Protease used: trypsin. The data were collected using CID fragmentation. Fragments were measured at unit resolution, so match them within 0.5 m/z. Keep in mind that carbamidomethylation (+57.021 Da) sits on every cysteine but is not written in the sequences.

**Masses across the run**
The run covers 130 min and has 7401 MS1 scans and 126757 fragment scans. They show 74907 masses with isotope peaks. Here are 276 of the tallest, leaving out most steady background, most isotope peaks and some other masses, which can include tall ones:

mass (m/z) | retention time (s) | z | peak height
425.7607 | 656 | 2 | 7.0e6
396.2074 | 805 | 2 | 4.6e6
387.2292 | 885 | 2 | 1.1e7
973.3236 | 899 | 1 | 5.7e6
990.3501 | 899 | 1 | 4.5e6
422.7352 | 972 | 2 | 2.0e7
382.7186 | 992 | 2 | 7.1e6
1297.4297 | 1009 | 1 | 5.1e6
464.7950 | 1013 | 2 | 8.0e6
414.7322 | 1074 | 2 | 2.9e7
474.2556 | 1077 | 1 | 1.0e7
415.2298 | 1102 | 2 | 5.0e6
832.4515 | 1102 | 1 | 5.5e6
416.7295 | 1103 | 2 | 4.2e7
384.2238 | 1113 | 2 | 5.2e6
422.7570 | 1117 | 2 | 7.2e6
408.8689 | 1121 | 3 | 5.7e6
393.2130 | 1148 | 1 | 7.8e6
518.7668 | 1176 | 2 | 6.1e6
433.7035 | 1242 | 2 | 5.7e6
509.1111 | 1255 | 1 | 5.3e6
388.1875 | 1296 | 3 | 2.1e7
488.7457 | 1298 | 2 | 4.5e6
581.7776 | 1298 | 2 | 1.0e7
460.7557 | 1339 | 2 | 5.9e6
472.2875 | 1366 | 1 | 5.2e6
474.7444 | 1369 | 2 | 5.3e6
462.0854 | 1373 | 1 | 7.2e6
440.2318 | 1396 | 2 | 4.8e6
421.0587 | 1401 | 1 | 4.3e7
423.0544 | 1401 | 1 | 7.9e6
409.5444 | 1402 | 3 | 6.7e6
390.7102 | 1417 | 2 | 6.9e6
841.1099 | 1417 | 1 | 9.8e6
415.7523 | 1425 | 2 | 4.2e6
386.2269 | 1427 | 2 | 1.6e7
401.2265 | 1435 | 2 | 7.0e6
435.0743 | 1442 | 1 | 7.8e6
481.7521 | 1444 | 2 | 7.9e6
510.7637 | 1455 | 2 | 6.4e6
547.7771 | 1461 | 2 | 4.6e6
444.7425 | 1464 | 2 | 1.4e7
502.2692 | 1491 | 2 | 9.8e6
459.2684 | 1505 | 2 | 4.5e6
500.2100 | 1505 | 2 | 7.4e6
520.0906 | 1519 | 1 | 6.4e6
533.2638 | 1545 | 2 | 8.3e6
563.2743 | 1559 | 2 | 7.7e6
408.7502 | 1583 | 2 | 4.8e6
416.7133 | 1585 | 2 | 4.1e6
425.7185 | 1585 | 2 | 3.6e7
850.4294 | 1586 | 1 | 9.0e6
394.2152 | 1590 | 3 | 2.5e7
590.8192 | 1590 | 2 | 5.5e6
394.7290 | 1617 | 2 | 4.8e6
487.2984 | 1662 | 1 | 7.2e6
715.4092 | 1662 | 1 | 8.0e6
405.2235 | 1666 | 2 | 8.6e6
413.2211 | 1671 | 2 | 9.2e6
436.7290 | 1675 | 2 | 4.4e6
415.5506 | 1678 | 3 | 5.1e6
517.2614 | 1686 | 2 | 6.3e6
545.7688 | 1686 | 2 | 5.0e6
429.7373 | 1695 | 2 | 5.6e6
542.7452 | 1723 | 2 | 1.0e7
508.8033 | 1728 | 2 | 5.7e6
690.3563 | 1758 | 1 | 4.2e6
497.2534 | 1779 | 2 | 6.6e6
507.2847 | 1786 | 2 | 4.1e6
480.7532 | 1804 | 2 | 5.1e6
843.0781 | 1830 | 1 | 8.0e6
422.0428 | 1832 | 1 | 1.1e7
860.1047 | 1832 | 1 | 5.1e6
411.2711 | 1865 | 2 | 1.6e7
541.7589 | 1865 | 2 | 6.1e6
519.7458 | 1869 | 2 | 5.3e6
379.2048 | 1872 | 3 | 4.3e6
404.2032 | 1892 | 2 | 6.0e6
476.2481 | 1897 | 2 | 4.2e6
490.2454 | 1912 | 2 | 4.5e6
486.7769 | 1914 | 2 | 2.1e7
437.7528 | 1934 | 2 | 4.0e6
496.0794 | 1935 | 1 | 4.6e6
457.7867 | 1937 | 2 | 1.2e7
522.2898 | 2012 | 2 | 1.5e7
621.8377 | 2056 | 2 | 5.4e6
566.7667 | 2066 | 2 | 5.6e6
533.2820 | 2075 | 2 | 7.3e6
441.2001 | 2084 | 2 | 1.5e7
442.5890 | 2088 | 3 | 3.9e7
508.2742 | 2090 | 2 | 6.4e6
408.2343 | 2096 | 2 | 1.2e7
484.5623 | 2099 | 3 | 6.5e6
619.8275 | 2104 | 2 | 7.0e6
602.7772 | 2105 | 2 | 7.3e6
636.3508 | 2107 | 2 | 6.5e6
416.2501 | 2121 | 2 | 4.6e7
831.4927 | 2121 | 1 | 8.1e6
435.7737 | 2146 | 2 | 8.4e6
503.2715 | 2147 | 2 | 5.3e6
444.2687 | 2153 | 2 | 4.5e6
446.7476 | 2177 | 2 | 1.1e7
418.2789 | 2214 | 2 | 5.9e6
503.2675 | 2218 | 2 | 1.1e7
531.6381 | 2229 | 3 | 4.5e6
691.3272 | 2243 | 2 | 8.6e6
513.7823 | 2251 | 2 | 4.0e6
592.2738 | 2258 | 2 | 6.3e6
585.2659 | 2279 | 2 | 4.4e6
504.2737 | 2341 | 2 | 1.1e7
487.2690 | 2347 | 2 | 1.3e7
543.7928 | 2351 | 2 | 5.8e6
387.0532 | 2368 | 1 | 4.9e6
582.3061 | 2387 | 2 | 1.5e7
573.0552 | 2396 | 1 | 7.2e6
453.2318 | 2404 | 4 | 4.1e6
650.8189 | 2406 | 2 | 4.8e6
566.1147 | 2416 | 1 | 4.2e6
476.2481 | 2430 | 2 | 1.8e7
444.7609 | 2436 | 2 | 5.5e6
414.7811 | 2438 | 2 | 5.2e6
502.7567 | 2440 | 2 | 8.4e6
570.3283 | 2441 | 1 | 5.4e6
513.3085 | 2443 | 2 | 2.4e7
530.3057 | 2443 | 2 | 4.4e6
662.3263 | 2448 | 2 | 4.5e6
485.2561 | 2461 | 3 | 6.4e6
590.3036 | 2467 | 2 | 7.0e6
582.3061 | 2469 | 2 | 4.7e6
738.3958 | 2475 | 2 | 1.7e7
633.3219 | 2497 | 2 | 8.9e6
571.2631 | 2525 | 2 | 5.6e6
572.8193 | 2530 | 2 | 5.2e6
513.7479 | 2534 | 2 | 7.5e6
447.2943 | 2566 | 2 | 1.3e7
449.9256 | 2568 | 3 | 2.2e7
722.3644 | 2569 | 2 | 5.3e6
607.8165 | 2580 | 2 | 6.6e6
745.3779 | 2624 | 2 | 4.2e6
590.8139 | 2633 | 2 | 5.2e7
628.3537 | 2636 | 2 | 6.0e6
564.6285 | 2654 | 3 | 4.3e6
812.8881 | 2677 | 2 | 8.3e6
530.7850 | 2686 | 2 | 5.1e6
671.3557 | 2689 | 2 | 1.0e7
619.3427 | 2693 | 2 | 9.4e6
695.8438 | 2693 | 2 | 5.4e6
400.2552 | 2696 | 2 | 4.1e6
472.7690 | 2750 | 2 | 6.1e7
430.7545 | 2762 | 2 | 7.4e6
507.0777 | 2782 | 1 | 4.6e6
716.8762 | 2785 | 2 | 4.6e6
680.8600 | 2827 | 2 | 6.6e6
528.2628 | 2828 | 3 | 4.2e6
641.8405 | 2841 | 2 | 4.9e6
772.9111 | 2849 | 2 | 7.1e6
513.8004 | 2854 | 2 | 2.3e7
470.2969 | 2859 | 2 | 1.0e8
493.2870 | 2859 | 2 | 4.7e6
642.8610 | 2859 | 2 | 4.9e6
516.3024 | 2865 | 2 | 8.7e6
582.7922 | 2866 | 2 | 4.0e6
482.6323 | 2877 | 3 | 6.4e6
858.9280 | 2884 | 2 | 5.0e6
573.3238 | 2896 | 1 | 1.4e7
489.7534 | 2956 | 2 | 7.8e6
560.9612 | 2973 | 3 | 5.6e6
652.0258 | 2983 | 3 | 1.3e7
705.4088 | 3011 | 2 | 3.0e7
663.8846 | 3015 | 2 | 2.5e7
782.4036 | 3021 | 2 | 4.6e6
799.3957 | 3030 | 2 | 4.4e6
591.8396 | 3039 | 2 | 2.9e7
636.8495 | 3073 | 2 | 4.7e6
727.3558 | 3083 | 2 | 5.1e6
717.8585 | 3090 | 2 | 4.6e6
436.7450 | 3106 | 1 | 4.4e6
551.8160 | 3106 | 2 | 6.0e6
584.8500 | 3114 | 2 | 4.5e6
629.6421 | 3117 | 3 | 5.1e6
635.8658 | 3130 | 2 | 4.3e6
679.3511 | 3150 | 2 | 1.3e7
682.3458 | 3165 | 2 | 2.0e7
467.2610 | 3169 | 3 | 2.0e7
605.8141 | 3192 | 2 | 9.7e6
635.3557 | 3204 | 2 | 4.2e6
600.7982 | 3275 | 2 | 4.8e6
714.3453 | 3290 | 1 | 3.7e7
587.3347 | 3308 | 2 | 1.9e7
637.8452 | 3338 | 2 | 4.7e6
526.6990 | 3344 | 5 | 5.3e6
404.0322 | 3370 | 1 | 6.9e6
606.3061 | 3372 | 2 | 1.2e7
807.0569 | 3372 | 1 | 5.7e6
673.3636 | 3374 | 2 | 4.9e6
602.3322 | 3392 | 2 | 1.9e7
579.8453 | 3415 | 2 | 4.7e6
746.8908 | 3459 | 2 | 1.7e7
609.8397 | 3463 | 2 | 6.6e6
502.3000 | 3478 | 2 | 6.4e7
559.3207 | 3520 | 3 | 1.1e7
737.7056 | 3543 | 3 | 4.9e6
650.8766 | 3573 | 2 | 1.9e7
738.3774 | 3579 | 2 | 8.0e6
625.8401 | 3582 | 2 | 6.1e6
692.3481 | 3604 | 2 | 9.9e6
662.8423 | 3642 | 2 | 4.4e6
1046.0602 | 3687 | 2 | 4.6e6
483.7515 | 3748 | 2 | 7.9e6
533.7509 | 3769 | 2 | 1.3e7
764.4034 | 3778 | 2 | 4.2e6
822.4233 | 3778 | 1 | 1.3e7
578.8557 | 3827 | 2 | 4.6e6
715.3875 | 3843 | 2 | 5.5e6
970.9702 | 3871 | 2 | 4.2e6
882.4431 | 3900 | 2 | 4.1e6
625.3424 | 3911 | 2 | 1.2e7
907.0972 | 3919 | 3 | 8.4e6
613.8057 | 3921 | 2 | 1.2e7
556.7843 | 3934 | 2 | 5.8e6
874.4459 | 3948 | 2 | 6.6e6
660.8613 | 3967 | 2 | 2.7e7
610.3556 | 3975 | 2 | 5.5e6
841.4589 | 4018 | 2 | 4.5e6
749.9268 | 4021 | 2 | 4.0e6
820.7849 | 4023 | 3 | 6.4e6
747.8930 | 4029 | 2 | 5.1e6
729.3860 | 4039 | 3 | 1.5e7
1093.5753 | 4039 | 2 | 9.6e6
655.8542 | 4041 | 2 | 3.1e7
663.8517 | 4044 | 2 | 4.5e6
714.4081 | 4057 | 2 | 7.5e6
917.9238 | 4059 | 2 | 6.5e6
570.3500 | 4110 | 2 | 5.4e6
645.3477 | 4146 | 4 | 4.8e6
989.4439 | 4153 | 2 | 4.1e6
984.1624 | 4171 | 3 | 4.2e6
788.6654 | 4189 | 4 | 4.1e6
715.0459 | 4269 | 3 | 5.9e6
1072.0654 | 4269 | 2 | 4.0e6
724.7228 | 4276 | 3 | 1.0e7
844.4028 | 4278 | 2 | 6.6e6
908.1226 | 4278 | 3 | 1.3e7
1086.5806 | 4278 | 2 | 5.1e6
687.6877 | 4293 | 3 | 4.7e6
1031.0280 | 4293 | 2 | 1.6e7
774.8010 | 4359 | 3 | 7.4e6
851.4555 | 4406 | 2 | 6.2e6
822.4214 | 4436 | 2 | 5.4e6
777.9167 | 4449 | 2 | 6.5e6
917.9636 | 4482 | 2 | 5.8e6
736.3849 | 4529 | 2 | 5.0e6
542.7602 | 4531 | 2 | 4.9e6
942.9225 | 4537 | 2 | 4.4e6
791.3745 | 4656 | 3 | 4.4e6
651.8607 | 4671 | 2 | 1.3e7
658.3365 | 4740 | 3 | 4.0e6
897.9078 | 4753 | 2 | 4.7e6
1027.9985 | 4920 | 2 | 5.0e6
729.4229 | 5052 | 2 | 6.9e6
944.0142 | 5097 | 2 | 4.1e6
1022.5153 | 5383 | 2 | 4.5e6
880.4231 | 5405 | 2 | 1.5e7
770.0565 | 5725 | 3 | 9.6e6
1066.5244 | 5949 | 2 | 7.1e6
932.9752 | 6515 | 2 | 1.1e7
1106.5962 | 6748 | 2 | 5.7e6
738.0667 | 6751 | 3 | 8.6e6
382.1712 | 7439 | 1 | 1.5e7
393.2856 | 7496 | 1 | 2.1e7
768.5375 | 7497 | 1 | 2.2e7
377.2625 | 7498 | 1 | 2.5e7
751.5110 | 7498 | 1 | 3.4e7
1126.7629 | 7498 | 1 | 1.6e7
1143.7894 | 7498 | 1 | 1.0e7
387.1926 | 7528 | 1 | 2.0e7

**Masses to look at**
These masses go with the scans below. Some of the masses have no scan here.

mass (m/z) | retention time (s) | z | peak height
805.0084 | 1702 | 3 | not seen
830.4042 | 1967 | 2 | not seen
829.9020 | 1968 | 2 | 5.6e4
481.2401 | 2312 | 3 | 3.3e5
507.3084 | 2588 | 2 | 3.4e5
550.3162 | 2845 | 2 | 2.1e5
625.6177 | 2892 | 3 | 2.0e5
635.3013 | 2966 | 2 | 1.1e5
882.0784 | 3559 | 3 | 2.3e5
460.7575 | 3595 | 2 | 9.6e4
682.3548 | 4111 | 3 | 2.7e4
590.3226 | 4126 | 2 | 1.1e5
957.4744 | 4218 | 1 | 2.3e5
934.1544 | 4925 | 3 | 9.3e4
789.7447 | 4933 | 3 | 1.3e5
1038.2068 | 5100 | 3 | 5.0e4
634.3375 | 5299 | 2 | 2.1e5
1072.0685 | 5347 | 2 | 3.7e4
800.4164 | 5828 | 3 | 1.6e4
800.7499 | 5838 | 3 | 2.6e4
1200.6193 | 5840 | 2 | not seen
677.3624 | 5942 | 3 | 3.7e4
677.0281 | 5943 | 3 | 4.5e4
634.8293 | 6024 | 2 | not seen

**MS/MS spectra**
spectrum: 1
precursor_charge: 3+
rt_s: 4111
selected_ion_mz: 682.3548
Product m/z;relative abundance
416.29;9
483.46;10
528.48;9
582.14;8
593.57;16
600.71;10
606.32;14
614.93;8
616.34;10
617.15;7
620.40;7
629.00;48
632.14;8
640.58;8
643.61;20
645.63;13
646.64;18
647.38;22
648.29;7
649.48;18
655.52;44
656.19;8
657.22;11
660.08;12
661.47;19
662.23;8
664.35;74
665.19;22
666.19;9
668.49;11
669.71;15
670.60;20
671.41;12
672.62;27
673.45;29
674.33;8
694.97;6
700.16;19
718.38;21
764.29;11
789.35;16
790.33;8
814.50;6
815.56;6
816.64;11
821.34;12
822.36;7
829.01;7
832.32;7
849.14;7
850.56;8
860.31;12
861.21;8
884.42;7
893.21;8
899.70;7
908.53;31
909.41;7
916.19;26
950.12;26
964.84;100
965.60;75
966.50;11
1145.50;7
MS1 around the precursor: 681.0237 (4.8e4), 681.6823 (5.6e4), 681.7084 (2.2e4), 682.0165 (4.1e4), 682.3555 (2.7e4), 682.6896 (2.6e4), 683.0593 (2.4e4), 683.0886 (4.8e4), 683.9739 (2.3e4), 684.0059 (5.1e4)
Likeliest peptide: YANRPIVELEAAAEEELK
Estimated confidence: confident
Assigned peaks: 647.38 (y5); 718.38 (y6); 789.35 (y7); 860.31 (y8); 616.34 (y11²⁺); 849.14 (y15²⁺); 814.50 (b7); 593.57 (b10²⁺); 629.00 (b11²⁺); 664.35 (b12²⁺); 700.16 (b13²⁺); 764.29 (b14²⁺); 829.01 (b15²⁺); 950.12 (b17²⁺); 655.52 (b12-H2O²⁺); 884.42 (b16-H2O²⁺); 648.29 (y5 13C); 790.33 (y7 13C); 861.21 (y8 13C)

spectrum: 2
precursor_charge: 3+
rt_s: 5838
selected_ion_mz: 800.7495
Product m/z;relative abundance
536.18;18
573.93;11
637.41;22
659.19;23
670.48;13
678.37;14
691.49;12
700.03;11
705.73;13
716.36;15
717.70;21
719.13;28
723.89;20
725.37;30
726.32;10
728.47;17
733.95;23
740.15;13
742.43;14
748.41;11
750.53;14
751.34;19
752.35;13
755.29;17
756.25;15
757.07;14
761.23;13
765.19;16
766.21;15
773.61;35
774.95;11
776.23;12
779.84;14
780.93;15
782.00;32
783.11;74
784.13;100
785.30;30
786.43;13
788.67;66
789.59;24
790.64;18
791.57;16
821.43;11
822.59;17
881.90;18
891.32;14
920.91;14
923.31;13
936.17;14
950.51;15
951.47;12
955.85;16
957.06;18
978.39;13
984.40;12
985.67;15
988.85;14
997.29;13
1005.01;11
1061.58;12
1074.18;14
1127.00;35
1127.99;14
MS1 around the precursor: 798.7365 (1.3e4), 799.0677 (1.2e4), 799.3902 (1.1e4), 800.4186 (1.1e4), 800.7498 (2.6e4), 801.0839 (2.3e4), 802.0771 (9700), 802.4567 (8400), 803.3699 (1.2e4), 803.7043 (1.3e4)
Likeliest peptide: SGEGVYVQASTLGSLEALTEFLK selected as M+1
Estimated confidence: probable
Assigned peaks: 536.18 (y4); 637.41 (y5); 750.53 (y6); 821.43 (y7); 950.51 (y8); 985.67 (y18²⁺); 891.32 (b9); 978.39 (b10); 725.37 (b15²⁺); 881.90 (b18²⁺); 1127.00 (b22²⁺)

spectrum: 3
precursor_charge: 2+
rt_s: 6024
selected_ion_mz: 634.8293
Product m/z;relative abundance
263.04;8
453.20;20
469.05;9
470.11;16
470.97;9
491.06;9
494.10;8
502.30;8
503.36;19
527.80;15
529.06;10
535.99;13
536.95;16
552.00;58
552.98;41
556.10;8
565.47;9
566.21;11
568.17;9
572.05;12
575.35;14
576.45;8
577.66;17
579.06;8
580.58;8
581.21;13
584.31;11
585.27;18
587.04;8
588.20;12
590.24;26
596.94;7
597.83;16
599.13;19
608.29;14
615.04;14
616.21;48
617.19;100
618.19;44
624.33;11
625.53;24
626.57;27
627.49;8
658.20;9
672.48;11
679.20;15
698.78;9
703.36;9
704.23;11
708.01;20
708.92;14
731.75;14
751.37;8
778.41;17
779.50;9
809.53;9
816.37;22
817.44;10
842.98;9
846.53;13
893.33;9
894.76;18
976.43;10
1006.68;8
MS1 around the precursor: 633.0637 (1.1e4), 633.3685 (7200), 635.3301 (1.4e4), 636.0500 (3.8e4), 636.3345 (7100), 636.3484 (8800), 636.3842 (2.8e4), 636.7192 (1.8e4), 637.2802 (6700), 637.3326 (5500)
Likeliest peptide: N[+0.9840]FLDVLLDYR
Estimated confidence: confident
Assigned peaks: 453.20 (y3); 566.21 (y4); 679.20 (y5); 778.41 (y6); 893.33 (y7); 1006.68 (y8); 263.04 (b2); 491.06 (b4); 590.24 (b5); 703.36 (b6); 816.37 (b7); 779.50 (y6 13C); 817.44 (b7 13C)

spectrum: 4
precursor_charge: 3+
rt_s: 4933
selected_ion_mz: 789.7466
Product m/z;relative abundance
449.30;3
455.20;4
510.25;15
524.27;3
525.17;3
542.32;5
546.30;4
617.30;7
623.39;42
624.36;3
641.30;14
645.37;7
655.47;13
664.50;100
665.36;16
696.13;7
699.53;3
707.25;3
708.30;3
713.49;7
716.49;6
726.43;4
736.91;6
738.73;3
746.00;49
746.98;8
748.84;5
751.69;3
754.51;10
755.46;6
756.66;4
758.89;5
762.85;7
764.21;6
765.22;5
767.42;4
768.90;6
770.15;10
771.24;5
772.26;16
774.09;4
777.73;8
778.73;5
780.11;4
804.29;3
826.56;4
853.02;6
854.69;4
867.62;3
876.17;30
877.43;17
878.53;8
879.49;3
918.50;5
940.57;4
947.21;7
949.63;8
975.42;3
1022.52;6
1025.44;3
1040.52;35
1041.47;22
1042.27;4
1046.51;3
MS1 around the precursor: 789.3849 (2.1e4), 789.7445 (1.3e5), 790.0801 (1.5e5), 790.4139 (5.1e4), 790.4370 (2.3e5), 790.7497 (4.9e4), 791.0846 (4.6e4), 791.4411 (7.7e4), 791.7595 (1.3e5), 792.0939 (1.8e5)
Likeliest peptide: LGDALFFLYPPSQDSAVQVTAK
Estimated confidence: confident
Assigned peaks: 546.30 (y5); 645.37 (y6); 918.50 (y9); 1046.51 (y10); 664.50 (y13²⁺); 746.00 (y14²⁺); 876.17 (y16²⁺); 949.63 (y17²⁺); 617.30 (b6); 877.43 (b8); 1040.52 (b9); 655.47 (y13-H2O²⁺); 878.53 (b8 13C)

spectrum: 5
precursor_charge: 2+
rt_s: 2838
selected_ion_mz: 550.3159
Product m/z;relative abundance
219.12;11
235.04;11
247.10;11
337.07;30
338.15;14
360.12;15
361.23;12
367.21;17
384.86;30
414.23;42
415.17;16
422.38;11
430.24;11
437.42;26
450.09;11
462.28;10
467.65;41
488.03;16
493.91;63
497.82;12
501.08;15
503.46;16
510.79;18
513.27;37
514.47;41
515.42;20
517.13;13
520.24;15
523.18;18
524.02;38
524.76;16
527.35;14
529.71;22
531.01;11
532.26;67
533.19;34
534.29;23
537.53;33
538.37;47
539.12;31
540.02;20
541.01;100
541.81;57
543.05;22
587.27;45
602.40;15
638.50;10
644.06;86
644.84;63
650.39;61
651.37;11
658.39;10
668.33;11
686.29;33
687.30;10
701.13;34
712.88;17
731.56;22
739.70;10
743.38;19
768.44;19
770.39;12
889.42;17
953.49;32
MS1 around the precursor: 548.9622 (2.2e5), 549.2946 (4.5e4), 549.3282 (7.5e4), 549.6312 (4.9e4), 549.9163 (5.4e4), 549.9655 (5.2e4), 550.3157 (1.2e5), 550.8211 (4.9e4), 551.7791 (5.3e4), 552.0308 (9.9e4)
Likeliest peptide: [-17.0265]-QPQIHVGPLK
Estimated confidence: confident
Assigned peaks: 414.23 (y4); 513.27 (y5); 650.39 (y6); 337.07 (b3); 450.09 (b4); 587.27 (b5); 686.29 (b6); 743.38 (b7); 953.49 (b9); 668.33 (b6-H2O); 541.01 (prec-H2O²⁺); 415.17 (y4 13C); 651.37 (y6 13C); 687.30 (b6 13C)

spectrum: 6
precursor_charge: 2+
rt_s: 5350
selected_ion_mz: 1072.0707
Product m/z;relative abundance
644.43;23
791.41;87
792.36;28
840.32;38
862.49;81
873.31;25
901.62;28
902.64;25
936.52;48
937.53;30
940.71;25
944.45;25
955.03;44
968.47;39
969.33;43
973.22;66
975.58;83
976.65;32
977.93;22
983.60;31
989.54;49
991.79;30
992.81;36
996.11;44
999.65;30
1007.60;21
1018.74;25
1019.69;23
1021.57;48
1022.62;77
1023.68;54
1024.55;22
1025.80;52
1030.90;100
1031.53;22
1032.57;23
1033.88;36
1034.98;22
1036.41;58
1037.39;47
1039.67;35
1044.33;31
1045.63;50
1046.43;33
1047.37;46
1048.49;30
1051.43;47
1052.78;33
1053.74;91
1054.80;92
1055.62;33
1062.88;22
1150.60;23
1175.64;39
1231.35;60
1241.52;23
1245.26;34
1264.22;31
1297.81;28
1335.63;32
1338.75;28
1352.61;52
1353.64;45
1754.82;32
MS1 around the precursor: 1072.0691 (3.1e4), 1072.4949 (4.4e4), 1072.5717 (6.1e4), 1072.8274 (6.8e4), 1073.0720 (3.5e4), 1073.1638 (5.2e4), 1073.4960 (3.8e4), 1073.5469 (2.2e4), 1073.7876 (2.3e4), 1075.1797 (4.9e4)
Likeliest peptide: AYLN[+0.9840]GVDAYSILAPSTLFVK
Estimated confidence: likely
Assigned peaks: 791.41 (y7); 862.49 (y8); 975.58 (y9); 1175.64 (y11); 1338.75 (y12); 955.03 (y18²⁺); 1036.41 (y19²⁺); 968.47 (b9); 1352.61 (b13); 1150.60 (b11-H2O); 1062.88 (prec-H2O²⁺); 792.36 (y7 13C); 976.65 (y9 13C); 1353.64 (b13 13C)

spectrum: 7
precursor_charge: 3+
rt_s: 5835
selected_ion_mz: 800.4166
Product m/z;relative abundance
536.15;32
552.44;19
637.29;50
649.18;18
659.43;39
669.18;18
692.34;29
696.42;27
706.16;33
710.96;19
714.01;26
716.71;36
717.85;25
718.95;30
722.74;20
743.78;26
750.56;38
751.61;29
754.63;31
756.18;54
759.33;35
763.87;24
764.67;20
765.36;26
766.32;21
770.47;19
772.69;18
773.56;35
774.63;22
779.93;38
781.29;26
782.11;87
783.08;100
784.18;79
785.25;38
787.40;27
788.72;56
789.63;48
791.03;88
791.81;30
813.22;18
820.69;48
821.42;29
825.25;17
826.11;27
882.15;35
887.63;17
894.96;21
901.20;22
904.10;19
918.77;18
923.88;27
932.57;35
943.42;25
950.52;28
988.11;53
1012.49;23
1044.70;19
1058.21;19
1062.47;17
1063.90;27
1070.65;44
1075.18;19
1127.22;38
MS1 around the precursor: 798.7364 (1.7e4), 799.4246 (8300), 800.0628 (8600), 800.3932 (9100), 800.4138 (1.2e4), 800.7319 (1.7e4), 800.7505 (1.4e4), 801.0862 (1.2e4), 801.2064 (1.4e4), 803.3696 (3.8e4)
Likeliest peptide: SGEGVYVQASTLGSLEALTEFLK
Estimated confidence: confident
Assigned peaks: 536.15 (y4); 637.29 (y5); 750.56 (y6); 821.42 (y7); 950.52 (y8); 904.10 (y17²⁺); 692.34 (b7); 669.18 (b14²⁺); 882.15 (b18²⁺); 932.57 (b19²⁺); 1070.65 (b21²⁺); 1127.22 (b22²⁺); 1063.90 (y20²⁺ or y9)

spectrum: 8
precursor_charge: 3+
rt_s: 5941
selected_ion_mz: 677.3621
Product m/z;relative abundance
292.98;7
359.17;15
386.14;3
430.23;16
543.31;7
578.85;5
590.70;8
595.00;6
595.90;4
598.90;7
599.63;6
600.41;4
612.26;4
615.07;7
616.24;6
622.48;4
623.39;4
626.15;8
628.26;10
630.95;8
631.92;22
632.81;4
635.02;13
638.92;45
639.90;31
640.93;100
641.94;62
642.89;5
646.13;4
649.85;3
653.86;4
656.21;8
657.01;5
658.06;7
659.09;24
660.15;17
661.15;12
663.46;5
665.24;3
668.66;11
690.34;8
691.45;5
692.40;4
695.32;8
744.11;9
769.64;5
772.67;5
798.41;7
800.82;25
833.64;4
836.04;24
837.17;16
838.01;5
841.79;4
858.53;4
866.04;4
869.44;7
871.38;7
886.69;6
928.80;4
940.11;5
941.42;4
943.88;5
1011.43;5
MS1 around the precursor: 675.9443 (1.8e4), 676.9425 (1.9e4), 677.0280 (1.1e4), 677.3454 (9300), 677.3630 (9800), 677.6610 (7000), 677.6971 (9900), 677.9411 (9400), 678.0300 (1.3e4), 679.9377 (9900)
Likeliest peptide: AADVEAAGLAAADAAAFLAALR selected as M+1
Estimated confidence: probable
Assigned peaks: 359.17 (y3); 430.23 (y4); 543.31 (y5); 690.34 (y6); 628.26 (b7); 798.41 (b9); 869.44 (b10); 1011.43 (b12); 635.02 (b15²⁺); 744.11 (b17²⁺); 800.82 (b18²⁺); 836.04 (b19²⁺); 871.38 (b20²⁺); 590.70 (b14-H2O²⁺ or b14-NH3²⁺); 691.45 (y6 13C)

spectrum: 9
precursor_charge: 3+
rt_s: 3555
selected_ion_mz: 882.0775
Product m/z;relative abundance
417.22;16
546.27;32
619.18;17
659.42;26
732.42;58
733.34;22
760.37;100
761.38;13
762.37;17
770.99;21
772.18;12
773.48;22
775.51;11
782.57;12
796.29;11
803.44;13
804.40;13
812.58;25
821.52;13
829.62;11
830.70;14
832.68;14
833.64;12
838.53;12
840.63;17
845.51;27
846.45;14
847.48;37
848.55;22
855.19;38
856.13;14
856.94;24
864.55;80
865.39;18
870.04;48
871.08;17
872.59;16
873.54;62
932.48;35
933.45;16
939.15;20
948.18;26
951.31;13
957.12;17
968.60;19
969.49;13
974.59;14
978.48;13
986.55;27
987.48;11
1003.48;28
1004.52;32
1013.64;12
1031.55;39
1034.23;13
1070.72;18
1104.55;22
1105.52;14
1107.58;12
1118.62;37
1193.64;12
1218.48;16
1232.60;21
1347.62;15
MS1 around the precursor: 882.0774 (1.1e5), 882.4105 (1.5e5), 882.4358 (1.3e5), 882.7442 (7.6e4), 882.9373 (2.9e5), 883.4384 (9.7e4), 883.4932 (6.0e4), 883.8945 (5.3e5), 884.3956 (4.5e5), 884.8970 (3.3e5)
Likeliest peptide: EDGFEMNKPYSNQTASIIDTEVR
Estimated confidence: confident
Assigned peaks: 619.18 (y5); 732.42 (y6); 845.51 (y7); 932.48 (y8); 1003.48 (y9); 1104.55 (y10); 1232.60 (y11); 847.48 (y15²⁺); 968.60 (y17²⁺); 1034.23 (y18²⁺); 951.31 (b8); 770.99 (b13²⁺); 821.52 (b14²⁺); 856.94 (b15²⁺); 957.12 (b17²⁺); 1013.64 (b18²⁺); 1004.52 (b18-H2O²⁺); 733.34 (y6 13C); 846.45 (y7 13C); 933.45 (y8 13C); 1105.52 (y10 13C)

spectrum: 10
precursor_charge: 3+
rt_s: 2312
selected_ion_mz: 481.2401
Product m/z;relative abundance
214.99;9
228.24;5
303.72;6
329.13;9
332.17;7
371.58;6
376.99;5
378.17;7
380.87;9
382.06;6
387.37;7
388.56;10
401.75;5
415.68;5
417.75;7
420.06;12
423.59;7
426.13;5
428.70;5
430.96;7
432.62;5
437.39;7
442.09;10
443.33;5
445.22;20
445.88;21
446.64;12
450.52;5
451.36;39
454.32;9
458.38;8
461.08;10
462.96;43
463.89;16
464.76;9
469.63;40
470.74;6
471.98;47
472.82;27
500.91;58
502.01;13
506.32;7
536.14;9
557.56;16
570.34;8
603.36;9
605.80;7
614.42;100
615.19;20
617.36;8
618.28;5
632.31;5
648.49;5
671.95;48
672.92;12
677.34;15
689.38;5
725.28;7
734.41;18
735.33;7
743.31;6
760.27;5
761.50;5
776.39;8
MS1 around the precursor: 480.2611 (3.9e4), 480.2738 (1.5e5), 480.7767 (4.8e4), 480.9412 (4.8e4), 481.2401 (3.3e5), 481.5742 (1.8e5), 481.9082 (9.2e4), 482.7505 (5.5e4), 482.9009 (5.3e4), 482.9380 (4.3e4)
Likeliest peptide: VDNLVFHPTEDR
Estimated confidence: probable
Assigned peaks: 617.36 (y5); 451.36 (y7²⁺); 500.91 (y8²⁺); 557.56 (y9²⁺); 614.42 (y10²⁺); 671.95 (y11²⁺); 214.99 (b2); 329.13 (b3); 442.09 (b4)

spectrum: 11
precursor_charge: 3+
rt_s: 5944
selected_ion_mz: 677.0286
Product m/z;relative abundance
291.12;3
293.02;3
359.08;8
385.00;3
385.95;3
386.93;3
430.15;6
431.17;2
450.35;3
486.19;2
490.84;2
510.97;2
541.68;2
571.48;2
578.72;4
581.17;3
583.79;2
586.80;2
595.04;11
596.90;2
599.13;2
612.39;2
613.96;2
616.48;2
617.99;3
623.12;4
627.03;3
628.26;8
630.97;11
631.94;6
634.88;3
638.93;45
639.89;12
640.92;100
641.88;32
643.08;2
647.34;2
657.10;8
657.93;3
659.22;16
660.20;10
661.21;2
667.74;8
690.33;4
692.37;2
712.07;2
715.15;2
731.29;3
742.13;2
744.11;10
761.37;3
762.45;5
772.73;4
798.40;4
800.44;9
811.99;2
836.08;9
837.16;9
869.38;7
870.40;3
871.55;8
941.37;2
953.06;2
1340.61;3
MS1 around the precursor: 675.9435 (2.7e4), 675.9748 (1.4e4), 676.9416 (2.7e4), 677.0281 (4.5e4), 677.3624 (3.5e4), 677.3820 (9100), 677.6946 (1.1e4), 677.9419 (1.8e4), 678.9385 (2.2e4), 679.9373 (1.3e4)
Likeliest peptide: AADVEAAGLAAADAAAFLAALR
Estimated confidence: probable
Assigned peaks: 359.08 (y3); 430.15 (y4); 690.33 (y6); 761.37 (y7); 616.48 (y13²⁺); 486.19 (b5); 628.26 (b7); 798.40 (b9); 869.38 (b10); 634.88 (b15²⁺); 744.11 (b17²⁺); 800.44 (b18²⁺); 836.08 (b19²⁺); 871.55 (b20²⁺); 431.17 (y4 13C); 870.40 (b10 13C)

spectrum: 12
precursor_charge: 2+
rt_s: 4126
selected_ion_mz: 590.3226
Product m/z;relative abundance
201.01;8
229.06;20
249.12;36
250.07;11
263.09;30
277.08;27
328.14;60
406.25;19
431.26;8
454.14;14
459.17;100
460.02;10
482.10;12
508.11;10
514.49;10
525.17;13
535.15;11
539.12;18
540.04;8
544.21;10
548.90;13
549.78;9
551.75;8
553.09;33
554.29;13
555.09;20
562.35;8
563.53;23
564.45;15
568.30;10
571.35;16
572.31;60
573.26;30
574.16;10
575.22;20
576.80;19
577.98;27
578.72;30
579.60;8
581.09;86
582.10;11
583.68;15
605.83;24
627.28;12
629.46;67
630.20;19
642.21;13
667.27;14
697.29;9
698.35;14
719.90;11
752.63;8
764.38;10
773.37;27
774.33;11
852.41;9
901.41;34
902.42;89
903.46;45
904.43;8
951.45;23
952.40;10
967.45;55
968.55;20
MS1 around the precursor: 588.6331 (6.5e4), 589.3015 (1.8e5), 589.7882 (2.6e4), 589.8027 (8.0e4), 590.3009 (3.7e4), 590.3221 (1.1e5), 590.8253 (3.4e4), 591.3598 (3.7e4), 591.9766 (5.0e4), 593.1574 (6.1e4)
Likeliest peptide: IVDWLASTFK
Estimated confidence: unlikely
Assigned peaks: 482.10 (y4); 553.09 (y5); 852.41 (y7); 967.45 (y8); 328.14 (b3); 627.28 (b5); 698.35 (b6); 277.08 (y2-NH3 or y5²⁺); 581.09 (prec-H2O²⁺); 968.55 (y8 13C)

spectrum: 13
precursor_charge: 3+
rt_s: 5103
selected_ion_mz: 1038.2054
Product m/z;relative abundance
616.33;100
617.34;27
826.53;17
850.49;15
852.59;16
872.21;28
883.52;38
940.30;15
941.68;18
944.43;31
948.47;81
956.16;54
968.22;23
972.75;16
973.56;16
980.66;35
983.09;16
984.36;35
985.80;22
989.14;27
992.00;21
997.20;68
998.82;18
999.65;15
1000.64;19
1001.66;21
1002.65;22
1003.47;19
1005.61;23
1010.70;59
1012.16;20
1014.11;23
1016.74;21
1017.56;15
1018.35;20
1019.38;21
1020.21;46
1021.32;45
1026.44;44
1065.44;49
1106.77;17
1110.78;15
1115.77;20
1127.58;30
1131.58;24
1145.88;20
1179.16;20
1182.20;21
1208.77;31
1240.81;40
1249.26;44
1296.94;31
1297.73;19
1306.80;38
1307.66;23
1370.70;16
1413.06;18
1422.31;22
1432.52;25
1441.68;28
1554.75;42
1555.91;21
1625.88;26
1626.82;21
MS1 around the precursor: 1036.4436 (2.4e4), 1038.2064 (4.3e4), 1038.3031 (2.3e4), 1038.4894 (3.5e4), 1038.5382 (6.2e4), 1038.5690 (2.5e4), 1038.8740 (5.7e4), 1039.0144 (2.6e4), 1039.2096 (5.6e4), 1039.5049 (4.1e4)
Likeliest peptide: IPSNLGDSPVNYLALANNQFTGPIPSSIGR
Estimated confidence: probable
Assigned peaks: 616.33 (y6); 826.53 (y8); 883.52 (y9); 984.36 (y10); 1131.58 (y11); 872.21 (y17²⁺); 1208.77 (y23²⁺); 1370.70 (b13); 1441.68 (b14); 1554.75 (b15); 1625.88 (b16); 992.00 (b19²⁺); 1065.44 (b20²⁺); 1115.77 (b21²⁺); 1249.26 (b24²⁺); 1106.77 (b21-H2O²⁺); 617.34 (y6 13C); 1555.91 (b15 13C); 1626.82 (b16 13C)

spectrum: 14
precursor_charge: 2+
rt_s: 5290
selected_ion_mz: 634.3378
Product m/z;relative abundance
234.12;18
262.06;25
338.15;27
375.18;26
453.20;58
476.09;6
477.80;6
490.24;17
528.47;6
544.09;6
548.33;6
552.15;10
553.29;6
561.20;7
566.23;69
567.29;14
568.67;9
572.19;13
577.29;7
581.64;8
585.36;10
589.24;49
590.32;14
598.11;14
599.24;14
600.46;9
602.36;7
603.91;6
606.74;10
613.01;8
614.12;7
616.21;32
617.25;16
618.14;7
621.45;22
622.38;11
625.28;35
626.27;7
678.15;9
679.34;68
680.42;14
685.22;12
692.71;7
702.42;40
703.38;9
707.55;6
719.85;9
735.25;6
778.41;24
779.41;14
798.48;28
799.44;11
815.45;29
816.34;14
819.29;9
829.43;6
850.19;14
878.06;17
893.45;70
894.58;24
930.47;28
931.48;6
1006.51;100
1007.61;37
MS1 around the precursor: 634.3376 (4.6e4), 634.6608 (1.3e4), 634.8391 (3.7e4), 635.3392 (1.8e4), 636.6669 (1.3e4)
Compared with scan 3, the neutral mass is about 0.98 Da lighter. The peaks in common include scan 3's y3, y4, y5, y6, y7 and y8.
Likeliest peptide: NFLDVLLDYR
Estimated confidence: confident
Assigned peaks: 338.15 (y2); 453.20 (y3); 566.23 (y4); 679.34 (y5); 778.41 (y6); 893.45 (y7); 1006.51 (y8); 577.29 (y9²⁺); 262.06 (b2); 375.18 (b3); 490.24 (b4); 589.24 (b5); 702.42 (b6); 815.45 (b7); 930.47 (b8); 548.33 (y4-H2O); 572.19 (b5-NH3); 798.48 (b7-NH3); 234.12 (a2); 561.20 (a5); 625.28 (prec-H2O²⁺); 567.29 (y4 13C); 590.32 (b5 13C); 680.42 (y5 13C); 703.38 (b6 13C); 779.41 (y6 13C); 799.44 (b7-NH3 13C); 816.34 (b7 13C); 894.58 (y7 13C); 931.48 (b8 13C); 1007.61 (y8 13C)

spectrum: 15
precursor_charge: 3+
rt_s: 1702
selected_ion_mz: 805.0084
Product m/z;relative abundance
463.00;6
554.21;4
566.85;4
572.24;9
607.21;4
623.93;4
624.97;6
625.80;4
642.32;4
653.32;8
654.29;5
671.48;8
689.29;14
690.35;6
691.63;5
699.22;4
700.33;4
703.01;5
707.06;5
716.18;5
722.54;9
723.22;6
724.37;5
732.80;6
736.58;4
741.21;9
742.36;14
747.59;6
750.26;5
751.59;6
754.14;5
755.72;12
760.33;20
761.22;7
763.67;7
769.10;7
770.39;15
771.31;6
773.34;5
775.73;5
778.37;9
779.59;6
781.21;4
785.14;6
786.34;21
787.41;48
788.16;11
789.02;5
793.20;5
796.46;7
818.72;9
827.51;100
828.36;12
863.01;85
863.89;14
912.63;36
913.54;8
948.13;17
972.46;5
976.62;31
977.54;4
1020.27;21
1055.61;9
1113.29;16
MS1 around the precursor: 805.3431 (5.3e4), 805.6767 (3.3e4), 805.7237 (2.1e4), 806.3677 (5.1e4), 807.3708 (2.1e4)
Likeliest peptide: STDASGAVAGSQDDSSSAEGHTYGR
Estimated confidence: confident
Assigned peaks: 755.72 (y14²⁺); 827.51 (y16²⁺); 863.01 (y17²⁺); 912.63 (y18²⁺); 948.13 (y19²⁺); 976.62 (y20²⁺); 1020.27 (y21²⁺); 1055.61 (y22²⁺); 1113.29 (y23²⁺); 689.29 (b8); 760.33 (b9); 572.24 (b7-H2O); 742.36 (b9-H2O or y23³⁺); 761.22 (b9 13C)

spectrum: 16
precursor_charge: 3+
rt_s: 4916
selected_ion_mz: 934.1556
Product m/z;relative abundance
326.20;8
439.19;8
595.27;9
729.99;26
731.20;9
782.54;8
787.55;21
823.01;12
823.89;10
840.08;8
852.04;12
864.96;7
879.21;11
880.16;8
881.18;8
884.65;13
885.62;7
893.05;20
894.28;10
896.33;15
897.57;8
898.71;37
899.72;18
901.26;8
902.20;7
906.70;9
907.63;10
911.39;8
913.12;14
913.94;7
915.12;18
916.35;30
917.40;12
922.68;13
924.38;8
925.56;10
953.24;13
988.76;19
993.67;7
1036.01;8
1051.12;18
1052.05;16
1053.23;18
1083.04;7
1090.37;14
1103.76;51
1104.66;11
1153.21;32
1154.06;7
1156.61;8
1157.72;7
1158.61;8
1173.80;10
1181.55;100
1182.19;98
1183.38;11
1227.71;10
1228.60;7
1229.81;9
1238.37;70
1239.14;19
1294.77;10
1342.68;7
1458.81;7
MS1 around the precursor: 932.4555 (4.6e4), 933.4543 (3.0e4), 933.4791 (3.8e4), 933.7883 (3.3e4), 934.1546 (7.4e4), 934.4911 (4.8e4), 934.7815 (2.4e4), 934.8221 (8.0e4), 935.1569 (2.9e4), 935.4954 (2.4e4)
Likeliest peptide: DPILGVTEAFLADPSPDKVNVGVGAYR
Estimated confidence: confident
Assigned peaks: 1458.81 (y14); 729.99 (y14²⁺); 787.55 (y15²⁺); 823.01 (y16²⁺); 953.24 (y18²⁺); 988.76 (y19²⁺); 1053.23 (y20²⁺); 1103.76 (y21²⁺); 1153.21 (y22²⁺); 1181.55 (y23²⁺); 1238.37 (y24²⁺); 1294.77 (y25²⁺); 326.20 (b3); 439.19 (b4); 595.27 (b6); 896.33 (b9); 1156.61 (b11); 1227.71 (b12); 1342.68 (b13); 1090.37 (b21²⁺); 1228.60 (b12 13C)

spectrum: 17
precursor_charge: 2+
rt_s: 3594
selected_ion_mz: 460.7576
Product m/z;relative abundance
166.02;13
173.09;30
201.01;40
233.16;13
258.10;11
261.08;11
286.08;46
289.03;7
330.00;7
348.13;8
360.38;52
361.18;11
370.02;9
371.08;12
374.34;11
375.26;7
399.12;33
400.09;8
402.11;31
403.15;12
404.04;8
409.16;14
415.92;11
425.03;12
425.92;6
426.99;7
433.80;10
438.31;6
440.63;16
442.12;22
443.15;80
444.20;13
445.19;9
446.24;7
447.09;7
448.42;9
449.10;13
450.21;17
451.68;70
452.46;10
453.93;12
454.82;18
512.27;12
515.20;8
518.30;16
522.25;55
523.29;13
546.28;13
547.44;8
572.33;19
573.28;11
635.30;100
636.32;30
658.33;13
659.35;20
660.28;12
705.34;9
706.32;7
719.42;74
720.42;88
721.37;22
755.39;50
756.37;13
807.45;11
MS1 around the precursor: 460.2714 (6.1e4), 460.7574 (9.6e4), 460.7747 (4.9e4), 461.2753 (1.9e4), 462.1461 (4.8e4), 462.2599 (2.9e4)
Likeliest peptide: DGIIIDKF
Estimated confidence: confident
Assigned peaks: 166.02 (y1); 409.16 (y3); 522.25 (y4); 635.30 (y5); 173.09 (b2); 286.08 (b3); 399.12 (b4); 512.27 (b5); 755.39 (b7); 258.10 (a3); 451.68 (prec-H2O²⁺); 400.09 (b4 13C); 523.29 (y4 13C); 636.32 (y5 13C); 756.37 (b7 13C)

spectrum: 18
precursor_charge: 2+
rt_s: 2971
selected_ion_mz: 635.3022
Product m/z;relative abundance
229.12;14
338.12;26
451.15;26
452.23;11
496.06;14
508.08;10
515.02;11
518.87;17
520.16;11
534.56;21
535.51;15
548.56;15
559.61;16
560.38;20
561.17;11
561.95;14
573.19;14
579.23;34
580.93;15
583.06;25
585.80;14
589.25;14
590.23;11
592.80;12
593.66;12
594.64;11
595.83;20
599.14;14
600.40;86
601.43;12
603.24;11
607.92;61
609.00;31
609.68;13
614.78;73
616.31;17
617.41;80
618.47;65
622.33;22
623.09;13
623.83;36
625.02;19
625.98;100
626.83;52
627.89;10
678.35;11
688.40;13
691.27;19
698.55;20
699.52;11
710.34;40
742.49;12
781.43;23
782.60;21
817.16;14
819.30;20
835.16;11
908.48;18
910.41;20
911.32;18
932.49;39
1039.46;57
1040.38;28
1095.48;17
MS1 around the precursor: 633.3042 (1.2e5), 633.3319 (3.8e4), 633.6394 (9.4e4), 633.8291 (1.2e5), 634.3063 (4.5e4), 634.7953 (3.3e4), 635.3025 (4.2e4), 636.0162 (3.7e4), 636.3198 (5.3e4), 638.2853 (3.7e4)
Likeliest peptide: VMEEAMQLYR
Estimated confidence: confident
Assigned peaks: 338.12 (y2); 451.15 (y3); 579.23 (y4); 710.34 (y5); 781.43 (y6); 910.41 (y7); 1039.46 (y8); 585.80 (y9²⁺); 691.27 (b6); 819.30 (b7); 932.49 (b8); 1095.48 (b9); 625.98 (prec-H2O²⁺); 1040.38 (y8 13C)

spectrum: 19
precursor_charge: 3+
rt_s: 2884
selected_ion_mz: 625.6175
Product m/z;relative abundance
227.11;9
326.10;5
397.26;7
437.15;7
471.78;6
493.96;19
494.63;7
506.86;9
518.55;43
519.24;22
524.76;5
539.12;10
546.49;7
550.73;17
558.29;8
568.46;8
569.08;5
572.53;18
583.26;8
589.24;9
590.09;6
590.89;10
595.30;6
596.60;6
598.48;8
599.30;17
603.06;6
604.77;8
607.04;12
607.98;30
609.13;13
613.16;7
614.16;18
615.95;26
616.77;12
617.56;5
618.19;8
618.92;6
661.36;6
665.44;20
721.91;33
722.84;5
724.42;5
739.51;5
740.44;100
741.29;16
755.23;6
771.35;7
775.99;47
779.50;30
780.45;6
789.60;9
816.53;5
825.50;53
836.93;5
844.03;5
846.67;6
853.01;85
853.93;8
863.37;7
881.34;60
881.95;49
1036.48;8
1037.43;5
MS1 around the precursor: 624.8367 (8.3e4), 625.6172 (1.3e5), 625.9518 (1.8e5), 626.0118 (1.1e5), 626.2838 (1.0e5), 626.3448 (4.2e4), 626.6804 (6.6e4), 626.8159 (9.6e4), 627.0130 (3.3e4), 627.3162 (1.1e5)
Likeliest peptide: IGFDLDSDEKDTSYNR
Estimated confidence: confident
Assigned peaks: 539.12 (y4); 755.23 (y6); 506.86 (y8²⁺); 607.98 (y10²⁺); 665.44 (y11²⁺); 721.91 (y12²⁺); 779.50 (y13²⁺); 853.01 (y14²⁺); 881.34 (y15²⁺); 546.49 (b5); 661.36 (b6); 863.37 (b8); 618.19 (b11²⁺)

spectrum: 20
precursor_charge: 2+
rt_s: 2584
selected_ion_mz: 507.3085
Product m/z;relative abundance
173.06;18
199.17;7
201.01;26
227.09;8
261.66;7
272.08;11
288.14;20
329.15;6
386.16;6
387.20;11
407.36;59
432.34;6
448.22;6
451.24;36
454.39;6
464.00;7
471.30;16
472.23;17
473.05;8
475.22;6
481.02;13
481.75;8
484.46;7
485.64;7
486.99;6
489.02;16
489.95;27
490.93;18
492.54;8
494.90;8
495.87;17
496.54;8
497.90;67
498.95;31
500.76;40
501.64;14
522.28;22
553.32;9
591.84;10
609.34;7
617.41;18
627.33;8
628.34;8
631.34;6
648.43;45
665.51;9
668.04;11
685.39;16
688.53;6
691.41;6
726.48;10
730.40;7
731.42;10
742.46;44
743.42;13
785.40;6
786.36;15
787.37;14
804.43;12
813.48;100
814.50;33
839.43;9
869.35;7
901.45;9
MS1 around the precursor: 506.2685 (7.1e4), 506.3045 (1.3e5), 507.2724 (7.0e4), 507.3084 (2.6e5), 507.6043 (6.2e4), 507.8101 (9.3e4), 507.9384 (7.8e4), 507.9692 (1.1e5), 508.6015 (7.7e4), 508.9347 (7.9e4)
Likeliest peptide: SLAGGQLVLR
Estimated confidence: confident
Assigned peaks: 288.14 (y2); 387.20 (y3); 628.34 (y5); 685.39 (y6); 742.46 (y7); 813.48 (y8); 407.36 (y8²⁺); 464.00 (y9²⁺); 201.01 (b2); 272.08 (b3); 329.15 (b4); 386.16 (b5); 627.33 (b7); 726.48 (b8); 839.43 (b9); 609.34 (b7-H2O); 173.06 (a2); 497.90 (prec-H2O²⁺); 743.42 (y7 13C); 814.50 (y8 13C)

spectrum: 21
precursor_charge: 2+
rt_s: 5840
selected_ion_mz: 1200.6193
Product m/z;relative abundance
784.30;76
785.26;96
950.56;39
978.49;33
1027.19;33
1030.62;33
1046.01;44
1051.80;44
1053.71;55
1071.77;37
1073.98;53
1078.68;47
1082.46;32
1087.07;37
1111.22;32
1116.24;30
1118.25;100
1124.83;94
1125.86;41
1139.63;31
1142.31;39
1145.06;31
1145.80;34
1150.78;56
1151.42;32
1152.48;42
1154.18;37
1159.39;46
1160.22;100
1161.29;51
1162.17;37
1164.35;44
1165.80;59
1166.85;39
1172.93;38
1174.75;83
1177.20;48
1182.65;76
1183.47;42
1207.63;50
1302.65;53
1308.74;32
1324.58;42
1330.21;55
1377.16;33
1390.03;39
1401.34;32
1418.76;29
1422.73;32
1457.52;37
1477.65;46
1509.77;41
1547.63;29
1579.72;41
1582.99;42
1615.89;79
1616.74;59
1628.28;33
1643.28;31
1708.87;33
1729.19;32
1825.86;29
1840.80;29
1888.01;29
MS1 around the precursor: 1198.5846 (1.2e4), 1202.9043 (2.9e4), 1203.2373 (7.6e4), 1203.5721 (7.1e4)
Likeliest peptide: SGEGVYVQASTLGSLEALTEFLK selected as M+1
Estimated confidence: possible
Alternatives: MDLALQLSHPSDHHFLQRVR (unlikely)
The fragments do not clearly separate these candidates.
Assigned peaks (top candidate): 950.56 (y8); 1150.78 (y10); 1207.63 (y11); 1579.72 (y15); 978.49 (b10)

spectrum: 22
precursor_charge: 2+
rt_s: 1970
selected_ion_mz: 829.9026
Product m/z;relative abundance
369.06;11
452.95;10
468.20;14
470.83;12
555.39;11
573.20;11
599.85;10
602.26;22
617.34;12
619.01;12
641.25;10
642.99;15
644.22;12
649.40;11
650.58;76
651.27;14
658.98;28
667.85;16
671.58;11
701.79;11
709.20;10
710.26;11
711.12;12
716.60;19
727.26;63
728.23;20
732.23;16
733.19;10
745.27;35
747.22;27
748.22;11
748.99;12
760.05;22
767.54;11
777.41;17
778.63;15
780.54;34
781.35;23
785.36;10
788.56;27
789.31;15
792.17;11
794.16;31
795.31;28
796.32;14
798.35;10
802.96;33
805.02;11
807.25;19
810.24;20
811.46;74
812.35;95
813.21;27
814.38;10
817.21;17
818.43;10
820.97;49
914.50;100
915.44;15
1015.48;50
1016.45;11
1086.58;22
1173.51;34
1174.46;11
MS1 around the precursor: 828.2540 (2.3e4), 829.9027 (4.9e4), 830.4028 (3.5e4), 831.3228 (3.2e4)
Likeliest peptide: EEQVSATPTVDAGQAR
Estimated confidence: probable
Assigned peaks: 617.34 (y6); 914.50 (y9); 1015.48 (y10); 1086.58 (y11); 1173.51 (y12); 573.20 (b5); 745.27 (b7); 369.06 (b3-H2O); 468.20 (b4-H2O); 727.26 (b7-H2O); 820.97 (prec-H2O²⁺); 915.44 (y9 13C); 1016.45 (y10 13C); 1174.46 (y12 13C)

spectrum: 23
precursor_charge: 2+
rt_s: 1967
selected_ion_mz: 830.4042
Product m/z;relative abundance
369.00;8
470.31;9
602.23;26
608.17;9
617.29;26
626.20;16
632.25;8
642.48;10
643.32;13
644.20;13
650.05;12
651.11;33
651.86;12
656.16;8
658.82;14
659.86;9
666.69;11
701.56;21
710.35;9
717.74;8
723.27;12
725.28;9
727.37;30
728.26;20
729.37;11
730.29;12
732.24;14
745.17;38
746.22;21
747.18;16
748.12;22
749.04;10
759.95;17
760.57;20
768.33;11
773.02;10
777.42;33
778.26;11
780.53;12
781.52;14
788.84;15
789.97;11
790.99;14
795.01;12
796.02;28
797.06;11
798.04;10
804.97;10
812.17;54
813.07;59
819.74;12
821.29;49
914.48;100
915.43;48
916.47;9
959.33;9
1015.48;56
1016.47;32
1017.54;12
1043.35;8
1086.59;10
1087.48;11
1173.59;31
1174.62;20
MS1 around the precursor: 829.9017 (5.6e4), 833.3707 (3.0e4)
Likeliest peptide: EEQVSATPTVDAGQAR selected as M+1
Estimated confidence: probable
Assigned peaks: 617.29 (y6); 914.48 (y9); 1015.48 (y10); 1086.59 (y11); 1173.59 (y12); 626.20 (b6-H2O); 727.37 (b7-H2O); 821.29 (prec-H2O²⁺); 915.43 (y9 13C); 1016.47 (y10 13C); 1174.62 (y12 13C)

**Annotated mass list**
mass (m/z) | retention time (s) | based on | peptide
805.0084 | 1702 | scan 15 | STDASGAVAGSQDDSSSAEGHTYGR
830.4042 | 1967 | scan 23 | EEQVSATPTVDAGQAR selected as M+1
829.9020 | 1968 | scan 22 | EEQVSATPTVDAGQAR
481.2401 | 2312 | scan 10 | VDNLVFHPTEDR
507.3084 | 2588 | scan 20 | SLAGGQLVLR
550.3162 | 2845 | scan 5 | [-17.0265]-QPQIHVGPLK
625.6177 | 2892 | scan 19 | IGFDLDSDEKDTSYNR
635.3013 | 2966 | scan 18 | VMEEAMQLYR
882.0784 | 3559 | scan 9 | EDGFEMNKPYSNQTASIIDTEVR
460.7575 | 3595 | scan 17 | DGIIIDKF
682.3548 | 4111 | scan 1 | YANRPIVELEAAAEEELK
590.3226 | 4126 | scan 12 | IVDWLASTFK (only a guess)
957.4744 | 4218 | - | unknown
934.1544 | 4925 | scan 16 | DPILGVTEAFLADPSPDKVNVGVGAYR
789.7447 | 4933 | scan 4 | LGDALFFLYPPSQDSAVQVTAK
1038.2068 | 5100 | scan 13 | IPSNLGDSPVNYLALANNQFTGPIPSSIGR
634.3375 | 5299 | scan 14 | NFLDVLLDYR
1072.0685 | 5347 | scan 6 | AYLN[+0.9840]GVDAYSILAPSTLFVK (uncertain)
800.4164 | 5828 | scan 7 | SGEGVYVQASTLGSLEALTEFLK
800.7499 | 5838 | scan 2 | SGEGVYVQASTLGSLEALTEFLK selected as M+1
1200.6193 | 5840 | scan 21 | SGEGVYVQASTLGSLEALTEFLK selected as M+1 (uncertain)
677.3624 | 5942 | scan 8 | AADVEAAGLAAADAAAFLAALR selected as M+1
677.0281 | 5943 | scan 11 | AADVEAAGLAAADAAAFLAALR
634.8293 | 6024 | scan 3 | N[+0.9840]FLDVLLDYR